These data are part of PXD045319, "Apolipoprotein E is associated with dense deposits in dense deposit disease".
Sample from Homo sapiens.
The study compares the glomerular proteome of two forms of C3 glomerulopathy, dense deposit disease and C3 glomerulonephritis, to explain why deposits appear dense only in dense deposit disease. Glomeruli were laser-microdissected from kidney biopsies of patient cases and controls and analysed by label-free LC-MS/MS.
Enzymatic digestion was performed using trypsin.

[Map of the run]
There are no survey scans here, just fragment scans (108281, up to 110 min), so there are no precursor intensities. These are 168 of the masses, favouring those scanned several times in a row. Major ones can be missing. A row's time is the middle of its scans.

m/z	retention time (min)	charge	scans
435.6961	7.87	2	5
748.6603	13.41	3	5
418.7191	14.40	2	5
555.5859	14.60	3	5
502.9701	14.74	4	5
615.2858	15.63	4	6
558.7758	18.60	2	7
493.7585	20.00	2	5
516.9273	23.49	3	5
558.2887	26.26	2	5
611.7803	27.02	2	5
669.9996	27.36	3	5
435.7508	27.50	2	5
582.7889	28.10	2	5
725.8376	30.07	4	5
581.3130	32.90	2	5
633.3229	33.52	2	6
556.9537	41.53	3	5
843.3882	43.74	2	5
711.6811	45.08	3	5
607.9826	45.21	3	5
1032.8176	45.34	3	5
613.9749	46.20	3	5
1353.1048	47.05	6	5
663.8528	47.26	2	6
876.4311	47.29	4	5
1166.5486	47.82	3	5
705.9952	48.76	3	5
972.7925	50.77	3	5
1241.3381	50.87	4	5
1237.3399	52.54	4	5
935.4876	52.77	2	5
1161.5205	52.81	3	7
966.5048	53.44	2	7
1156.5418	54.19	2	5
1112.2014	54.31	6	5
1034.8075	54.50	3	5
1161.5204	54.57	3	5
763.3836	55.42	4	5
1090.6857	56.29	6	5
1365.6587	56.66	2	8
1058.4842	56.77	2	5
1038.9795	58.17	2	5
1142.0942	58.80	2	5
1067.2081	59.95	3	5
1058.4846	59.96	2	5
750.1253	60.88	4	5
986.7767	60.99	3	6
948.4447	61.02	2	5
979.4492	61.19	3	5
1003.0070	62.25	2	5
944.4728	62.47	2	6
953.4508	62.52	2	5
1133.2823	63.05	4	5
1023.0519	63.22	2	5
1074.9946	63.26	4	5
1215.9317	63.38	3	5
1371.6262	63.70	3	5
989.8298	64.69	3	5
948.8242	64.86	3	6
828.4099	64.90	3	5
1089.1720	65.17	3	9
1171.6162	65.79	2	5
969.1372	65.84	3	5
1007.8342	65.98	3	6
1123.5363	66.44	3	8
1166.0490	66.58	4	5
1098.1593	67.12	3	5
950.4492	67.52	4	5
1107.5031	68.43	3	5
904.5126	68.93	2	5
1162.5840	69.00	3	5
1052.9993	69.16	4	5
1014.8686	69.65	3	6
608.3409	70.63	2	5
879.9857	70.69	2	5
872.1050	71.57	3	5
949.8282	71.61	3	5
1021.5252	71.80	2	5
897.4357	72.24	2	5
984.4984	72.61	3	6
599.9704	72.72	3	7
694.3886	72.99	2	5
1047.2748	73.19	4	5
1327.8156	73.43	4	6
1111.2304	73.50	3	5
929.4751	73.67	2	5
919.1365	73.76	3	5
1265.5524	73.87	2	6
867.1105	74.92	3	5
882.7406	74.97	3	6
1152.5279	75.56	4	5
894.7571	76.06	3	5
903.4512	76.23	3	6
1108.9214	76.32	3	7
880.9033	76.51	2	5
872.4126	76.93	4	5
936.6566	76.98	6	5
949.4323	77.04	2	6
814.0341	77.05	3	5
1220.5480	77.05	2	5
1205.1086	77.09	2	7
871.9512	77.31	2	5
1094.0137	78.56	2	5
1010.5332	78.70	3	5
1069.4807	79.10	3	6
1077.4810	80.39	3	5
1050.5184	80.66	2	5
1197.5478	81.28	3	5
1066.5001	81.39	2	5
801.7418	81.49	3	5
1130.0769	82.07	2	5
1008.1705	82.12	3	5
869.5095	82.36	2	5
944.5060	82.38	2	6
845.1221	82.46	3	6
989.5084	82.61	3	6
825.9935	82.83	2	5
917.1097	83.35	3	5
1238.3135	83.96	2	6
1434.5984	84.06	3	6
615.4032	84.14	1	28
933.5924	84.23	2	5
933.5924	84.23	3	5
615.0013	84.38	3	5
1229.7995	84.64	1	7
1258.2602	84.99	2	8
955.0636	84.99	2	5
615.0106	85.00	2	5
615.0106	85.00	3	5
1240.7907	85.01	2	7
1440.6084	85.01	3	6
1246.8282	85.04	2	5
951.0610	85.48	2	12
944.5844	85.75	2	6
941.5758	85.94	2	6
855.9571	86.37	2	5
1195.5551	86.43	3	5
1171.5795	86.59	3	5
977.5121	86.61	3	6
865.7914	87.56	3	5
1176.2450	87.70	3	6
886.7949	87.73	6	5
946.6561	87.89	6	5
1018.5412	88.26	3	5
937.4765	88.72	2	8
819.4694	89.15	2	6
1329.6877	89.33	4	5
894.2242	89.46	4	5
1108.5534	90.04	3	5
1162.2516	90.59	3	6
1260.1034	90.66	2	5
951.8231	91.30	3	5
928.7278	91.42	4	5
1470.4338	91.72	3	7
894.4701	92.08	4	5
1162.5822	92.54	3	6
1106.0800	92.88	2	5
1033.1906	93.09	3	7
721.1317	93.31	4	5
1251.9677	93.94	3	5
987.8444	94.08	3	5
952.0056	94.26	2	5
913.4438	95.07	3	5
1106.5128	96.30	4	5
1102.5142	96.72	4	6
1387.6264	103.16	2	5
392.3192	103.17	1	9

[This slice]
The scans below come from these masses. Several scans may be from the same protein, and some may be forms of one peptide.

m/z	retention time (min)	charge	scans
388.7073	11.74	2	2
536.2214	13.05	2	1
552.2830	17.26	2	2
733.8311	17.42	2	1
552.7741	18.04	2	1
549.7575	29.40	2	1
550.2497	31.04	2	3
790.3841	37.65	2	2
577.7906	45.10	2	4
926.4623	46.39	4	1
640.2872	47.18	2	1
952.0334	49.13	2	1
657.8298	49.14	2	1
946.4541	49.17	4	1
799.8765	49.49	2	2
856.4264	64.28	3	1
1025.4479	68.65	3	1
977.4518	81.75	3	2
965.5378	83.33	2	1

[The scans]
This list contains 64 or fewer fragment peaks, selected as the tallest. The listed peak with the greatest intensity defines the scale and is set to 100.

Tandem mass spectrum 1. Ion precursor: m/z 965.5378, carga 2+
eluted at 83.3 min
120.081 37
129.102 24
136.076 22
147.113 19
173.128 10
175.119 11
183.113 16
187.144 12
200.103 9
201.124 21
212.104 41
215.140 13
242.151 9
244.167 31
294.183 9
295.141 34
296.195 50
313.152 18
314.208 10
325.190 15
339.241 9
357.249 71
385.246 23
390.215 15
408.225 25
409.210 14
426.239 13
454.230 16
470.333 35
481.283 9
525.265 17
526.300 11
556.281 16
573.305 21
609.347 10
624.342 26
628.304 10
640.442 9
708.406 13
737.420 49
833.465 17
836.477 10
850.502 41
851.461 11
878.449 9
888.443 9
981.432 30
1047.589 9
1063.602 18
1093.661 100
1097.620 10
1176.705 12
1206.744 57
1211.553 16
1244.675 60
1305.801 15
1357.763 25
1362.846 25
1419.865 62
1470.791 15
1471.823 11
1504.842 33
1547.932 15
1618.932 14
Marked peaks:
ion	m/z
y1	147.113
y3	357.249
y4	470.333
y10	1097.620
y11	1244.675
y12	1357.763
y13	1504.842
b2	212.104
b3	313.152
b4	426.239
b5	573.305
b7	833.465
y1-H2O	129.102
y3-H2O	339.241
b3-H2O	295.141
b4-H2O	408.225
b4-NH3	409.210
b5-NH3	556.281
imm F	120.081
Sequences that fit:
- NPTLFIFAENDVVIPLK - 99%
From: Carboxymethylenebutenolidase homolog (CMBL, Q96DG6)

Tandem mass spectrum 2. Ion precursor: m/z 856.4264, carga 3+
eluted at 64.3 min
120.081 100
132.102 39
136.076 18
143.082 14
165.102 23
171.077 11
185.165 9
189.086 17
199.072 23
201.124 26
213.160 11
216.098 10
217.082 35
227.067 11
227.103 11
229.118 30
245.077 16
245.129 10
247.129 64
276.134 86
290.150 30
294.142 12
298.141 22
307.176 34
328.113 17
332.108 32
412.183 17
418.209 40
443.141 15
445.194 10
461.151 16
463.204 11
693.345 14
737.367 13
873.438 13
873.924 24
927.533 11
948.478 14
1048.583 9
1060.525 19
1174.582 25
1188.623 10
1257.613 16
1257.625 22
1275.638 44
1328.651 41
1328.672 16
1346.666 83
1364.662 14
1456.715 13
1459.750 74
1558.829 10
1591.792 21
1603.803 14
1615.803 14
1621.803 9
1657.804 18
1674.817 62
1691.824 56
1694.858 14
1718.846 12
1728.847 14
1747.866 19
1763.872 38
Marked peaks:
ion	m/z
y1	132.102
y2	247.129
y4	463.204
b2	143.082
b3	290.150
b4	418.209
b13	1364.662
b15	1591.792
b17	1763.872
y2-H2O	229.118
y4-H2O	445.194
b16-H2O	1674.817
b17-H2O++	873.438
b17-NH3++	873.924
LV-CO internal	185.165
ES-CO internal	189.086
ES-H2O internal	199.072
LV internal	213.160
NT internal	216.098
ES internal	217.082
ED-H2O internal	227.067
PE internal	227.103
ED internal	245.077
FQ internal	276.134
PEA internal	298.141
SED internal	332.108
PEAN internal	412.183
ESED internal	461.151
imm F	120.081
Sequences that fit:
- AAFQPEANPSHLTLNTALVESEDL - 90%
From: Palladin (PALLD, Q8WX93)

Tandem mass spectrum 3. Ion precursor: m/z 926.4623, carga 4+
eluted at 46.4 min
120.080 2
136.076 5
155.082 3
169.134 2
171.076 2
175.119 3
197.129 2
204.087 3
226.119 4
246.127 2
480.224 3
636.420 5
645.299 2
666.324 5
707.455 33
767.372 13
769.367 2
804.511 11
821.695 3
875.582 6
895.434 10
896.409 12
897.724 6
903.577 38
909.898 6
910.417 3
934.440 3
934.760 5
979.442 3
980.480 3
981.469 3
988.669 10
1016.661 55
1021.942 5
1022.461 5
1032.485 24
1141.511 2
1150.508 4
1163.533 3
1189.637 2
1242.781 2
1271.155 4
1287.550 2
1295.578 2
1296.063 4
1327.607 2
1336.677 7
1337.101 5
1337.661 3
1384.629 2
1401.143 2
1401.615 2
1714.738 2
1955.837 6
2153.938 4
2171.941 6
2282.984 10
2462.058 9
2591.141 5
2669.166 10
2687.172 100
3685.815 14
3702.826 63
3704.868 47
Marked peaks:
ion	m/z
y1	175.119
y4	480.224
y6	666.324
y7	767.372
y8	895.434
y9	1032.485
y10	1163.533
y16++	909.898
y17	1955.837
y18++	1021.942
y21	2462.058
y23++	1295.578
y24	2687.172
b6	636.420
b7	707.455
b8	804.511
b9	903.577
b10	1016.661
y15-NH3	1714.738
y19-NH3	2153.938
y24-H2O	2669.166
a9	875.582
a10	988.669
prec	3702.826
PG internal	155.082
PV-CO internal	169.134
PV internal	197.129
PGA internal	226.119
PGAYQQ internal	645.299
imm Y	136.076
Sequences that fit:
- RPGIIVAPVLPGAYQQSHSQGYGYMHQTSVSSMR - 99%
From: Isoform 2 of Nebulette (NEBL, O76041-2)

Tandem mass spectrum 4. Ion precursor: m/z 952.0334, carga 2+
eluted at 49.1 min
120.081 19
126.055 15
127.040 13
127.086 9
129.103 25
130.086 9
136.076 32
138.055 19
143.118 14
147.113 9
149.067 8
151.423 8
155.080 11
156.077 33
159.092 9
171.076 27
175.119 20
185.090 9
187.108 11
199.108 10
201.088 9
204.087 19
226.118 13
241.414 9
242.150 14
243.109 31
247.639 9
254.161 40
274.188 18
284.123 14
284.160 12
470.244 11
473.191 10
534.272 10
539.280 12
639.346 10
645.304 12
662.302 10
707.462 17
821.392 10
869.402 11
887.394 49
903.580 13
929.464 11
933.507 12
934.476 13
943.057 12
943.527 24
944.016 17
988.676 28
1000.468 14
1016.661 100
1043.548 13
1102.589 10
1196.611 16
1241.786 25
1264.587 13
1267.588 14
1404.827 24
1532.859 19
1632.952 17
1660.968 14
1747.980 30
Against scan 3, this peptide measures about 1799.77 Da lighter. Shared peaks include scan 3's b7, b9 and b10. Moved by the same mass: scan 3's y21 to 662.302 (y5 here), y24 to 887.394 (y8 here).
Marked peaks:
ion	m/z
y1	156.077
y2	243.109
y5	662.302
y8	887.394
y9	1000.468
y11	1196.611
b2	254.161
b7	707.462
b9	903.580
b10	1016.661
b13	1241.786
b14	1404.827
b16	1660.968
b17	1747.980
y8-H2O	869.402
a16	1632.952
prec-NH3++	943.527
PG-CO internal	127.086
PG internal	155.080
PGA internal	226.118
PGAYQQ internal	645.304
imm Y	136.076
Sequences that fit:
- RPGIIVAPVLPGAYQQSH - 85%
- other - 15%
From: Isoform 2 of Nebulette (NEBL, O76041-2)

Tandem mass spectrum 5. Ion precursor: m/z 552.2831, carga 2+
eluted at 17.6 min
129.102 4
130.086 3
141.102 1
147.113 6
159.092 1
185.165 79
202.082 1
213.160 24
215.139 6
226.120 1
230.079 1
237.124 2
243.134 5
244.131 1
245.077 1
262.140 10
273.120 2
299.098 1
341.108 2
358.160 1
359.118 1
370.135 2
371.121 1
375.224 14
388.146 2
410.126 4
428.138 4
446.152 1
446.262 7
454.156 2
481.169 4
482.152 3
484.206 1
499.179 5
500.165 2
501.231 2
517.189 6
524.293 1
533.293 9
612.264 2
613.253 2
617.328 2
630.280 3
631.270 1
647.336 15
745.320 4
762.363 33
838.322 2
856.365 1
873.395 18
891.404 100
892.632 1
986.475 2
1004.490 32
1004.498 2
Marked peaks:
ion	m/z
y1	147.113
y2	262.140
y3	375.224
y4	446.262
y5	533.293
y6	647.336
y7	762.363
y8	891.404
y9	1004.490
b2	213.160
y1-H2O	129.102
y1-NH3	130.086
y2-H2O	244.131
y8-H2O	873.395
y9-H2O	986.475
a2	185.165
NS internal	202.082
LE-CO internal	215.139
DN internal	230.079
LE internal	243.134
ED internal	245.077
NSA internal	273.120
EDN-H2O internal	341.108
LED internal	358.160
EDN internal	359.118
DNSA internal	388.146
EDNS internal	446.152
Sequences that fit:
- VLEDNSALDK - 99%
From: Dipeptidyl peptidase 4 (DPP4, P27487)

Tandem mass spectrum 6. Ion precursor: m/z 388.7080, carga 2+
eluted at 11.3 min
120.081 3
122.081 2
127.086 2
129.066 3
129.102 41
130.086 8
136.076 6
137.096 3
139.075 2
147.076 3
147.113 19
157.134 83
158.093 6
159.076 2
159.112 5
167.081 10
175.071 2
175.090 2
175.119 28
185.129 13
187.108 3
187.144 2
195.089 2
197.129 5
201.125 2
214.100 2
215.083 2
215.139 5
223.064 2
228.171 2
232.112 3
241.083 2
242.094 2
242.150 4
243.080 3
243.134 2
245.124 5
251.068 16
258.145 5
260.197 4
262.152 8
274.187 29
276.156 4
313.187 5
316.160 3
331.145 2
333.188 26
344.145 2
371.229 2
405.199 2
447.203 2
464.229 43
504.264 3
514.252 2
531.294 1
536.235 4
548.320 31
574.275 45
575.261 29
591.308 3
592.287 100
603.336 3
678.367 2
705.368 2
Marked peaks:
ion	m/z
y1	175.119
y2	262.152
y3	333.188
y4	464.229
y5	592.287
y6	705.368
b2	185.129
b3	313.187
y1-NH3	158.093
y2-NH3	245.124
y3-NH3	316.160
y4-NH3	447.203
y5-H2O	574.275
y5-NH3	575.261
a2	157.134
AS internal	159.076
IQ internal	242.150
QMA internal	331.145
Sequences that fit:
- AIQMASR - 99%
From: Pleckstrin (PLEK, P08567)

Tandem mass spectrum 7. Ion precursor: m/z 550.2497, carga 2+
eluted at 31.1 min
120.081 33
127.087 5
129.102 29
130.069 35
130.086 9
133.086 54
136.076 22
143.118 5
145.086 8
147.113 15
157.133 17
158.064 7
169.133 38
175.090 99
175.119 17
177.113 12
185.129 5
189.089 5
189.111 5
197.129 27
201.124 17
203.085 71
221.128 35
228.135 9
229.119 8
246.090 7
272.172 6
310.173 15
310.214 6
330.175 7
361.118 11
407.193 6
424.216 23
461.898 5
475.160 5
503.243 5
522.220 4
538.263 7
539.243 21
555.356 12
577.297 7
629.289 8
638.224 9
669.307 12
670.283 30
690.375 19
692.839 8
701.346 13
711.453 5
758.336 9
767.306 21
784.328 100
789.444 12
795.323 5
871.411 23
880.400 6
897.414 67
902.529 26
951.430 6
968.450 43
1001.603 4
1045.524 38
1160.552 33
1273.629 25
Marked peaks:
ion	m/z
y1	147.113
y2	310.173
y3	424.216
y4	539.243
y5	670.283
y6	784.328
y7	897.414
y8	968.450
b2	203.085
y1-H2O	129.102
y1-NH3	130.086
y3-NH3	407.193
y4-NH3	522.220
y6-NH3	767.306
y7-NH3	880.400
y8-NH3	951.430
a2	175.090
AL-CO internal	157.133
AL internal	185.129
LN internal	228.135
NM internal	246.090
NMN(deam) internal	361.118
NMN(deam)N internal	475.160
imm Y	136.076
Sequences that fit:
- MALNMN(deam)NYK - 95%
From: Isoform 2 of Nebulette (NEBL, O76041-2)

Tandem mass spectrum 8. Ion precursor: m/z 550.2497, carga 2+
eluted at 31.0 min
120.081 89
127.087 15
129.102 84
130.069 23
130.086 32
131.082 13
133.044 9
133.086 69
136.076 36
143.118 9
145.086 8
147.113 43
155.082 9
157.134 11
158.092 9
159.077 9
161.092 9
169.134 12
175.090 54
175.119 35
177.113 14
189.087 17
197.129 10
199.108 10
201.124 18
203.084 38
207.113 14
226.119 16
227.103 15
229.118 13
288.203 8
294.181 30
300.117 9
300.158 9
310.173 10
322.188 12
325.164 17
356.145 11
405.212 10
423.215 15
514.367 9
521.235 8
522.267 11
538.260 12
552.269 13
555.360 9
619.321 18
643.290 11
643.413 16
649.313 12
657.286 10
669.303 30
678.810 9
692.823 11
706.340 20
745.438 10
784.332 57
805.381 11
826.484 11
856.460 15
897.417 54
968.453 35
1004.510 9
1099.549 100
The same precursor as scan 7 and at about the same time. A modification may sit on another residue here, which would move the fragments between the two sites. The peaks in common include that scan's b2, y1, y2, y6, y7 and y8.
Marked peaks:
ion	m/z
y1	147.113
y2	310.173
y4	538.260
y5	669.303
y6	784.332
y7	897.417
y8	968.453
b2	203.084
y1-H2O	129.102
y1-NH3	130.086
y4-NH3	521.235
a2	175.090
ALN(deam) internal	300.158
imm Y	136.076
Sequences that fit:
- MALN(deam)MNNYK - 99%
From: Isoform 2 of Nebulette (NEBL, O76041-2)

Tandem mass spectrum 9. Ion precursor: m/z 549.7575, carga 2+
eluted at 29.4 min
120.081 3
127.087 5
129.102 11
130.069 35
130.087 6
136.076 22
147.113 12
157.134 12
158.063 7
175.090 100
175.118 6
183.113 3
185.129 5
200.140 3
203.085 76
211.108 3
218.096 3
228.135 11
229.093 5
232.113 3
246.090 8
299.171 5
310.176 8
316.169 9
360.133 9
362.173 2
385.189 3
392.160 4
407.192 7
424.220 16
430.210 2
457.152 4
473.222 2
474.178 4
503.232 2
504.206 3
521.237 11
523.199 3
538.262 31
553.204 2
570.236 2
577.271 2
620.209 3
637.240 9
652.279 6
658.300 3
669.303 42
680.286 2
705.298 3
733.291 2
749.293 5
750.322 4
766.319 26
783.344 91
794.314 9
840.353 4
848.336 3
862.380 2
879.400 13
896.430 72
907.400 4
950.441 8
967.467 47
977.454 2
Against scan 7, the neutral mass is about 0.98 Da lighter. The peaks in common include scan 7's b2, y1, y2 and y3. Moved by the same mass: scan 7's y4 to 538.262, y5 to 669.303, y6 to 783.344, y7 to 896.430, y8 to 967.467.
Marked peaks:
ion	m/z
y1	147.113
y2	310.176
y3	424.220
y4	538.262
y5	669.303
y6	783.344
y7	896.430
y8	967.467
b2	203.085
b3	316.169
b4	430.210
y1-H2O	129.102
y1-NH3	130.087
y3-NH3	407.192
y4-NH3	521.237
y5-NH3	652.279
y6-NH3	766.319
y7-NH3	879.400
y8-NH3	950.441
a2	175.090
AL-CO internal	157.134
AL internal	185.129
LN-CO internal	200.140
NM-CO internal	218.096
LN internal	228.135
NN internal	229.093
NM internal	246.090
ALN internal	299.171
NMN internal	360.133
NNY internal	392.160
NMNN internal	474.178
MNNY internal	523.199
imm Y	136.076
Sequences that fit:
- MALNMNNYK - 99%
From: Isoform 2 of Nebulette (NEBL, O76041-2)

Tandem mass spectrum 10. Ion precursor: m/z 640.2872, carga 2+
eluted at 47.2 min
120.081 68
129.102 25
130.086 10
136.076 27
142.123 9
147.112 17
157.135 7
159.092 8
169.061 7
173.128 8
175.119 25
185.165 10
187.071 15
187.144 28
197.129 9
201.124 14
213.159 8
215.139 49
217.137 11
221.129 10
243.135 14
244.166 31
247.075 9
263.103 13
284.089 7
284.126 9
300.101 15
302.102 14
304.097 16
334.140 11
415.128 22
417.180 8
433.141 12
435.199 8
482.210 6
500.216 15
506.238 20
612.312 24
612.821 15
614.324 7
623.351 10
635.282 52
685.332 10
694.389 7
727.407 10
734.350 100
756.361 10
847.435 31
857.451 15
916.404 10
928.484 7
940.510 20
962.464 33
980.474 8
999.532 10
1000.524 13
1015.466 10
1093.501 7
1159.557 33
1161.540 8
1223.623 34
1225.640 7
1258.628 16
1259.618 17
Marked peaks:
ion	m/z
y1	175.119
y3	435.199
y4	506.238
y5	635.282
y6	734.350
y7	847.435
y8	962.464
y9	1093.501
b2	187.071
b4	433.141
b2-H2O	169.061
b3-H2O	300.101
b4-H2O	415.128
GMN(deam) internal	304.097
GMN(deam)I internal	417.180
Sequences that fit:
- EGMN(deam)IVEAMER - 99%
From: Peptidyl-prolyl cis-trans isomerase A (PPIA, P62937)

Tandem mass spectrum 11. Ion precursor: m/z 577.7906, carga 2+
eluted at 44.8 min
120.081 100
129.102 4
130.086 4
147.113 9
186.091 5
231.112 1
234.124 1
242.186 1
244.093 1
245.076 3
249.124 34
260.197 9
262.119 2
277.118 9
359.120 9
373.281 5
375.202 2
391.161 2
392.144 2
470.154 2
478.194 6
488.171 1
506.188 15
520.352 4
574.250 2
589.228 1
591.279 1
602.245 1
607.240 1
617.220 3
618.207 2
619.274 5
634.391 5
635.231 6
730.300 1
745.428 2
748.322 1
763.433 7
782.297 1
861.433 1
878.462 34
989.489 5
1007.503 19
Marked peaks:
ion	m/z
y1	147.113
y2	260.197
y3	373.281
y4	520.352
y5	634.391
y6	763.433
y7	878.462
y8	1007.503
b2	277.118
b3	392.144
b5	635.231
b6	782.297
y1-H2O	129.102
y1-NH3	130.086
y2-H2O	242.186
y6-H2O	745.428
y7-NH3	861.433
y8-H2O	989.489
b5-H2O	617.220
b5-NH3	618.207
a2	249.124
a5	607.240
NF-CO internal	234.124
EN internal	244.093
ED internal	245.076
NF internal	262.119
DEN internal	359.120
NFI internal	375.202
ENF internal	391.161
DENF internal	506.188
imm F	120.081
Sequences that fit:
- FEDENFILK - 99%
From: Peptidyl-prolyl cis-trans isomerase A (PPIA, P62937)

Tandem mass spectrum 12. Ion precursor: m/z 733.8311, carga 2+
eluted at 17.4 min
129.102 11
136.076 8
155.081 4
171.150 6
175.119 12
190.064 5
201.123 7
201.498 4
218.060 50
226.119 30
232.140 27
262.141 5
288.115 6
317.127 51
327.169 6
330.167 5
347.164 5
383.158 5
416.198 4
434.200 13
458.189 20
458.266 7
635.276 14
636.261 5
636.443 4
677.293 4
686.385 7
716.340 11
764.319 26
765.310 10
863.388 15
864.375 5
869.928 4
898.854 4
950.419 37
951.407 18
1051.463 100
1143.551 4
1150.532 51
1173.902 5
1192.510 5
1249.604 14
Marked peaks:
ion	m/z
y1	175.119
y2	232.140
y3	347.164
y4	434.200
y6	635.276
y7	764.319
y8	863.388
y9	950.419
y10	1051.463
y11	1150.532
y12	1249.604
b2	218.060
b3	317.127
b4	416.198
a2	190.064
VT internal	201.123
Sequences that fit:
- GC(cam)VVTSVESNSN(deam)GR - 98%
From: Pleckstrin (PLEK, P08567)

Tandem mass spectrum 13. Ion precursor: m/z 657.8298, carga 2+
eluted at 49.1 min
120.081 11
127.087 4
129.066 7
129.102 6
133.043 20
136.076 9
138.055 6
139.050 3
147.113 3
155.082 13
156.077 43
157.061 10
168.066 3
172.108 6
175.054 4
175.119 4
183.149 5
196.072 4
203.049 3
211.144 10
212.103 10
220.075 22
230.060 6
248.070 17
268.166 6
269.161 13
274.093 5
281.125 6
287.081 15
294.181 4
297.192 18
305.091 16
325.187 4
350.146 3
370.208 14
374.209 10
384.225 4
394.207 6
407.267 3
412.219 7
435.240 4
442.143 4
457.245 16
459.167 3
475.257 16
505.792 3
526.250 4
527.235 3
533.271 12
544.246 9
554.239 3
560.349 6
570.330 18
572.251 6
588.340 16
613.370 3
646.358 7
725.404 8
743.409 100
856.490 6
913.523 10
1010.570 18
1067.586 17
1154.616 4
Marked peaks:
ion	m/z
y1	156.077
y2	269.161
y3	370.208
y4	533.271
y5	646.358
y6	743.409
y7	856.490
y8	913.523
y9	1010.570
y9++	505.792
y10	1067.586
y11	1154.616
b2	248.070
b3	305.091
b5	459.167
b6	572.251
y6-H2O	725.404
b2-H2O	230.060
b3-H2O	287.081
b6-H2O	554.239
a1	133.043
a2	220.075
GP-CO internal	127.087
GP internal	155.082
LP-CO internal	183.149
LP internal	211.144
GPG internal	212.103
PGL internal	268.166
GPGL internal	325.187
PLY internal	374.209
PLYT internal	475.257
PLYTL internal	588.340
imm Y	136.076
Sequences that fit:
- C(cam)SGPGLPLYTLH - 99%
From: Dipeptidyl peptidase 4 (DPP4, P27487)

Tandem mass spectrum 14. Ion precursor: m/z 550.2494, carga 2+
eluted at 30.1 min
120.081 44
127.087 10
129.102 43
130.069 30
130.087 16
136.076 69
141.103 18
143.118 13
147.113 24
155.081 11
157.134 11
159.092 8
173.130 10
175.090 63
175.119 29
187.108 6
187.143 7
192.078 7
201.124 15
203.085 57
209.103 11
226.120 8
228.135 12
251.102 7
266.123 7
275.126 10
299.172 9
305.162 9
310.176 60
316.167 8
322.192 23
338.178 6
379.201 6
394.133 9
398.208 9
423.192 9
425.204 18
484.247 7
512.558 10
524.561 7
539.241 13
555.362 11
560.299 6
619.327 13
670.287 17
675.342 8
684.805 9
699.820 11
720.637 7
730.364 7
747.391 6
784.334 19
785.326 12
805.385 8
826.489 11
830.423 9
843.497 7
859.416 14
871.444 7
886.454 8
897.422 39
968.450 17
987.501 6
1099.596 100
The same precursor as scan 7. A modification may sit on another residue here, which would move the fragments between the two sites. Shared peaks include that scan's b2, y1, y2, y4, y5, y6, y7 and y8.
Marked peaks:
ion	m/z
y1	147.113
y2	310.176
y3	425.204
y4	539.241
y5	670.287
y6	784.334
y7	897.422
y8	968.450
b2	203.085
b3	316.167
y1-H2O	129.102
y1-NH3	130.087
a2	175.090
ALN internal	299.172
imm Y	136.076
Sequences that fit:
- MALNMNN(deam)YK - 98%
From: Isoform 2 of Nebulette (NEBL, O76041-2)

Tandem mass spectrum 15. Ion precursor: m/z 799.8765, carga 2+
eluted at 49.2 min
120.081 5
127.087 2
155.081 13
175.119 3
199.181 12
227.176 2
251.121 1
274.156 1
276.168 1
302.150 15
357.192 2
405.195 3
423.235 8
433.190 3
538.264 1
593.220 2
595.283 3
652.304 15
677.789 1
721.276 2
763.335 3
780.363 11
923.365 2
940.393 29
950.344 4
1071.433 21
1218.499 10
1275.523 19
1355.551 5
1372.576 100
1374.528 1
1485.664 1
Marked peaks:
ion	m/z
y1	175.119
y2	276.168
y3	423.235
y4	538.264
y5	595.283
y6	652.304
y7	780.363
y8	940.393
y9	1071.433
y10	1218.499
y11	1275.523
y12	1372.576
y13	1485.664
b2	227.176
y7-NH3	763.335
y8-NH3	923.365
y12-NH3	1355.551
y12-H2O++	677.789
a2	199.181
PG-CO internal	127.087
PG internal	155.081
PGF internal	302.150
PGFM internal	433.190
PGFMC(cam) internal	593.220
PGFMC(cam)Q internal	721.276
imm F	120.081
Sequences that fit:
- IIPGFMC(cam)QGGDFTR - 99%
From: Peptidyl-prolyl cis-trans isomerase A (PPIA, P62937) (or a close relative)

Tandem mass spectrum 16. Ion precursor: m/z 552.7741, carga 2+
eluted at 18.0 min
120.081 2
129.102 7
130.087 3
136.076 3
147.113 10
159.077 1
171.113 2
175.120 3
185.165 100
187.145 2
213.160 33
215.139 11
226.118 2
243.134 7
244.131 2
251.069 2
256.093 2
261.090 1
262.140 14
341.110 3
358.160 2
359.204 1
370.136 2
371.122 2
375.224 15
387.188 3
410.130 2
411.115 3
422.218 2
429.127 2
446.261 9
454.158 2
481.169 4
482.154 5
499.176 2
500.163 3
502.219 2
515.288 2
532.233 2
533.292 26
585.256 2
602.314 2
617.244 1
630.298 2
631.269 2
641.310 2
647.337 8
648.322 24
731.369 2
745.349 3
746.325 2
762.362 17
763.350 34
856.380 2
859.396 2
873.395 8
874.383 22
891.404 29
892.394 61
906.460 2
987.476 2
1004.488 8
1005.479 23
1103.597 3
Relative to scan 5, this peptide measures about 0.98 Da heavier. Recurring here: scan 5's b2, y1, y2, y3, y4 and y5. Shifted by that mass: scan 5's y6 to 648.322, y7 to 763.350, y8 to 892.394, y9 to 1005.479.
Marked peaks:
ion	m/z
y1	147.113
y2	262.140
y3	375.224
y4	446.261
y5	533.292
y6	648.322
y7	763.350
y8	892.394
y9	1005.479
b2	213.160
y1-H2O	129.102
y1-NH3	130.087
y2-H2O	244.131
y5-H2O	515.288
y7-NH3	746.325
y8-H2O	874.383
y9-H2O	987.476
a2	185.165
SA internal	159.077
LE-CO internal	215.139
LE internal	243.134
LED internal	358.160
N(deam)SAL internal	387.188
Sequences that fit:
- VLEDN(deam)SALDK - 95%
From: Dipeptidyl peptidase 4 (DPP4, P27487)

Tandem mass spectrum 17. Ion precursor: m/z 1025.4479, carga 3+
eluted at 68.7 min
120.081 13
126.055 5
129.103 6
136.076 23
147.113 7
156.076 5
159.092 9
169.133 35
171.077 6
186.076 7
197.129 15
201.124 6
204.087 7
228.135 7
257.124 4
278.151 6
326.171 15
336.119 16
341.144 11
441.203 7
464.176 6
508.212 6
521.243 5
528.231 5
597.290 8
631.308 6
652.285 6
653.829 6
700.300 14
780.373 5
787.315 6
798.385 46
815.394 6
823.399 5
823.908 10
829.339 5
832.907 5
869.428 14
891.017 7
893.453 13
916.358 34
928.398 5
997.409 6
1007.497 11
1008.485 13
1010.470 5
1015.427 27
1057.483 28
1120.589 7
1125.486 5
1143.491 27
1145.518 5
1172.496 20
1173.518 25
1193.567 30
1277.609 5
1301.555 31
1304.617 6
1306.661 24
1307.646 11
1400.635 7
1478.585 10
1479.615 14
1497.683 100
Marked peaks:
ion	m/z
y1	147.113
y2	278.151
y6	798.385
y7	869.428
y9	1057.483
y10	1172.496
y11	1301.555
y12	1400.635
y13	1497.683
b5	528.231
b8	787.315
b9	916.358
b10	1015.427
b11	1143.491
b14	1478.585
y1-H2O	129.103
y6-H2O	780.373
b10-H2O	997.409
b11-H2O	1125.486
PV-CO internal	169.133
PV internal	197.129
VQ internal	228.135
PVE internal	326.171
YGD internal	336.119
QYGD internal	464.176
PFFE internal	521.243
PFFEM internal	652.285
imm F	120.081
imm Y	136.076
Sequences that fit:
- SPVDESGDEVQYGDVPVEN(deam)GMAPFFEMK - 99%
From: Palladin (PALLD, Q8WX93)

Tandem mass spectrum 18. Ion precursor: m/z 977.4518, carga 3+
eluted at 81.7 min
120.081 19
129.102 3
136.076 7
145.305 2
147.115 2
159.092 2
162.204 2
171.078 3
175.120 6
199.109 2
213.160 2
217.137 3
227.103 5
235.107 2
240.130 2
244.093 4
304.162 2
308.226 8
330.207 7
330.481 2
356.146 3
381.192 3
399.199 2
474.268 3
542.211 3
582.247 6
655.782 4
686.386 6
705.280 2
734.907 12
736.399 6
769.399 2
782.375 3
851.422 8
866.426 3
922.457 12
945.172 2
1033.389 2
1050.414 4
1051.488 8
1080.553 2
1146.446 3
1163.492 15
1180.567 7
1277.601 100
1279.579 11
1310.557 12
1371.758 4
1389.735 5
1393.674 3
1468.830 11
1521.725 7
Marked peaks:
ion	m/z
y1	175.120
y2	304.162
y4	474.268
y6	736.399
y7	851.422
y8	922.457
y10	1180.567
y11	1277.601
y13	1521.725
b2	244.093
b10	1050.414
b11	1163.492
b12	1310.557
b10-NH3	1033.389
b11-NH3	1146.446
PE-CO internal	199.109
PE internal	227.103
AY internal	235.107
PEE internal	356.146
PEEAD internal	542.211
imm F	120.081
imm Y	136.076
Sequences that fit:
- NEGEGAYEAELFVMIPEEADYVGIER - 99%
From: Integrin alpha-8 (ITGA8, P53708)

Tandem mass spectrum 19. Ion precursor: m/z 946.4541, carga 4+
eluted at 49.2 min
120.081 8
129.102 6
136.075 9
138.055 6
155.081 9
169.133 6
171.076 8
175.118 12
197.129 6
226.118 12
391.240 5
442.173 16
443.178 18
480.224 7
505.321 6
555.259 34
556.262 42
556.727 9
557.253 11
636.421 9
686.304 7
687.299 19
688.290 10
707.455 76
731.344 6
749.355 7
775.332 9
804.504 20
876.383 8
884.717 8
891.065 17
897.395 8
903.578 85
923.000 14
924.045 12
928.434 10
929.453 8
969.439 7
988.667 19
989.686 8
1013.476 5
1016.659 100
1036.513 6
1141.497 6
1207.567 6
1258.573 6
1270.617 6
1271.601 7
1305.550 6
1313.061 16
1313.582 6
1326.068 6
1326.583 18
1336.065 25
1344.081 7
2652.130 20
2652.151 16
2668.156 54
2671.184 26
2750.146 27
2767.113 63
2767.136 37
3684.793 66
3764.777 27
Marked peaks:
ion	m/z
y1	175.118
y4	480.224
y11	1326.583
y24	2767.136
b6	636.421
b7	707.455
b8	804.504
b9	903.578
b10	1016.659
y7-H2O	749.355
y20-NH3++	1141.497
y24-NH3	2750.146
a10	988.667
PGA internal	226.118
imm Y	136.075
Sequences that fit:
- RPGIIVAPVLPGAY(ph)QQSHSQGYGYMHQTSVSSMR - 15%
- RPGIIVAPVLPGAYQQSHSQGY(ph)GYMHQTSVSSMR - 15%
- RPGIIVAPVLPGAYQQSHSQGYGYMHQTS(ph)VSSMR - 15%
- RPGIIVAPVLPGAYQQSHSQGYGY(ph)MHQTSVSSMR - 5%
- other - 50%
Positional isomers that this scan does not fully resolve.
From: Isoform 2 of Nebulette (NEBL, O76041-2), if the peptide is right

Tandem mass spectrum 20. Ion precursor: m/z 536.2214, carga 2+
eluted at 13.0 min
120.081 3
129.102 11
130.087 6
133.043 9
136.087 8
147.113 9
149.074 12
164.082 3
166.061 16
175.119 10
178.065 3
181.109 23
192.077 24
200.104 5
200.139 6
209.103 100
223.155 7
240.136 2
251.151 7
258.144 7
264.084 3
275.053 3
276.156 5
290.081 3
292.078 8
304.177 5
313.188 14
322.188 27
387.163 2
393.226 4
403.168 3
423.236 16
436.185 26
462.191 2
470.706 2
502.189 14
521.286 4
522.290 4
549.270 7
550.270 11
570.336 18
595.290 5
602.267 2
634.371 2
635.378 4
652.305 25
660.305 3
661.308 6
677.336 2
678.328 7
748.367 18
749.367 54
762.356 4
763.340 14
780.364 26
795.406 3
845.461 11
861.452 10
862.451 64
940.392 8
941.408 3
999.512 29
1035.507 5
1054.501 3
Compared with scan 15, the neutral mass is about 527.31 Da lighter. The peaks in common include scan 15's y1, y3, y5, y6, y7 and y8.
Marked peaks:
ion	m/z
y1	175.119
y3	423.236
y5	595.290
y6	652.305
y7	780.364
y8	940.392
y8++	470.706
b2	292.078
y7-H2O	762.356
y7-NH3	763.340
y8-NH3++	462.191
a2	264.084
imm F	120.081
imm C(cam)	133.043
Sequences that fit:
- MC(cam)QGGDFTR - 99%
From: Peptidyl-prolyl cis-trans isomerase A (PPIA, P62937) (or a close relative)

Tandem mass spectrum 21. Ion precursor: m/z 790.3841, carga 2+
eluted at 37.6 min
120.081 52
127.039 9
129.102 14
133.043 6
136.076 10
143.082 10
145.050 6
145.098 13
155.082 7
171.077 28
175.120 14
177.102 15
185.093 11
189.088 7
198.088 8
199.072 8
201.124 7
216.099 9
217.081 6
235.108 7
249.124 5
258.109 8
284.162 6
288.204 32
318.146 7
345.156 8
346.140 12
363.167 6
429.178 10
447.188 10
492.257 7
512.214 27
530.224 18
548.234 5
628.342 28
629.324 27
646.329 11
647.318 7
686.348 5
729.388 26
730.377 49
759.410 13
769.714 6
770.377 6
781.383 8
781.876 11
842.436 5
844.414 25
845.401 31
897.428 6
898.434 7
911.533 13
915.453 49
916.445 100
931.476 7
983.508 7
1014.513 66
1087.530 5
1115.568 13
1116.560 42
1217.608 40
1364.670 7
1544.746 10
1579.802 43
Marked peaks:
ion	m/z
y1	175.120
y2	288.204
y5	629.324
y6	730.377
y7	845.401
y8	916.445
y10	1116.560
y11	1217.608
y12	1364.670
b2	216.099
b3	363.167
y8-H2O	898.434
b2-H2O	198.088
b2-NH3	199.072
b3-H2O	345.156
b3-NH3	346.140
b4-NH3	447.188
b5-NH3	548.234
b6-H2O	646.329
prec-H2O++	781.383
prec-NH3++	781.876
DT-CO internal	189.088
TV internal	201.124
DT internal	217.081
SF internal	235.108
FT internal	249.124
imm F	120.081
Sequences that fit:
- QSFTTVADTPEN(deam)LR - 65%
- other - 35%
From: Isoform 2 of Nebulette (NEBL, O76041-2), if the peptide is right

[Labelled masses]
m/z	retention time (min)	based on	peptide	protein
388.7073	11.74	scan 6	AIQMASR	PLEK
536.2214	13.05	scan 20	MC(cam)QGGDFTR	PPIA (or a close relative)
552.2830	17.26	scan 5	VLEDNSALDK	DPP4
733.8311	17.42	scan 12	GC(cam)VVTSVESNSN(deam)GR	PLEK
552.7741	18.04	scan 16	VLEDN(deam)SALDK	DPP4
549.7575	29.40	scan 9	MALNMNNYK	NEBL
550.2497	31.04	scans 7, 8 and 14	MALN(deam)MNNYK	NEBL
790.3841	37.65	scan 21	QSFTTVADTPEN(deam)LR (uncertain)	NEBL, if the peptide is right
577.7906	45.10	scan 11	FEDENFILK	PPIA
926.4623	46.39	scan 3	RPGIIVAPVLPGAYQQSHSQGYGYMHQTSVSSMR	NEBL
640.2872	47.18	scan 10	EGMN(deam)IVEAMER	PPIA
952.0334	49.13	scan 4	RPGIIVAPVLPGAYQQSH	NEBL
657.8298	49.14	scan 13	C(cam)SGPGLPLYTLH	DPP4
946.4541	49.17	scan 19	RPGIIVAPVLPGAY(ph)QQSHSQGYGYMHQTSVSSMR (only a guess)	NEBL, if the peptide is right
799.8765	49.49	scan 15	IIPGFMC(cam)QGGDFTR	PPIA (or a close relative)
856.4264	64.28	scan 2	AAFQPEANPSHLTLNTALVESEDL	PALLD
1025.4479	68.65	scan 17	SPVDESGDEVQYGDVPVEN(deam)GMAPFFEMK	PALLD
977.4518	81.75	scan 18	NEGEGAYEAELFVMIPEEADYVGIER	ITGA8
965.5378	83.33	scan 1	NPTLFIFAENDVVIPLK	CMBL

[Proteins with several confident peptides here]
- Scans 2 and 17: 2 peptides of Palladin (PALLD, Q8WX93). These scans cover residues 979-1006 and 1360-1383 of its 1383 residues.
- Scans 3, 4, 7, 8, 9 and 14: 3 peptides of Isoform 2 of Nebulette (NEBL, O76041-2). These scans cover residues 37-45 and 171-204 of its 270 residues. Scans 19 and 21 may belong here too.
- Scans 5, 13 and 16: 2 peptides of Dipeptidyl peptidase 4 (DPP4, P27487). These scans cover residues 472-483 and 493-502 of its 766 residues.
- Scans 6 and 12: 2 peptides of Pleckstrin (PLEK, P08567). These scans cover residues 294-307 and 341-347 of its 350 residues.
- Scans 10, 11, 15 and 20: 4 peptides of Peptidyl-prolyl cis-trans isomerase A (PPIA, P62937). These scans cover residues 56-69, 83-91 and 134-144 of its 165 residues. 2 of the peptides could also come from a close relative.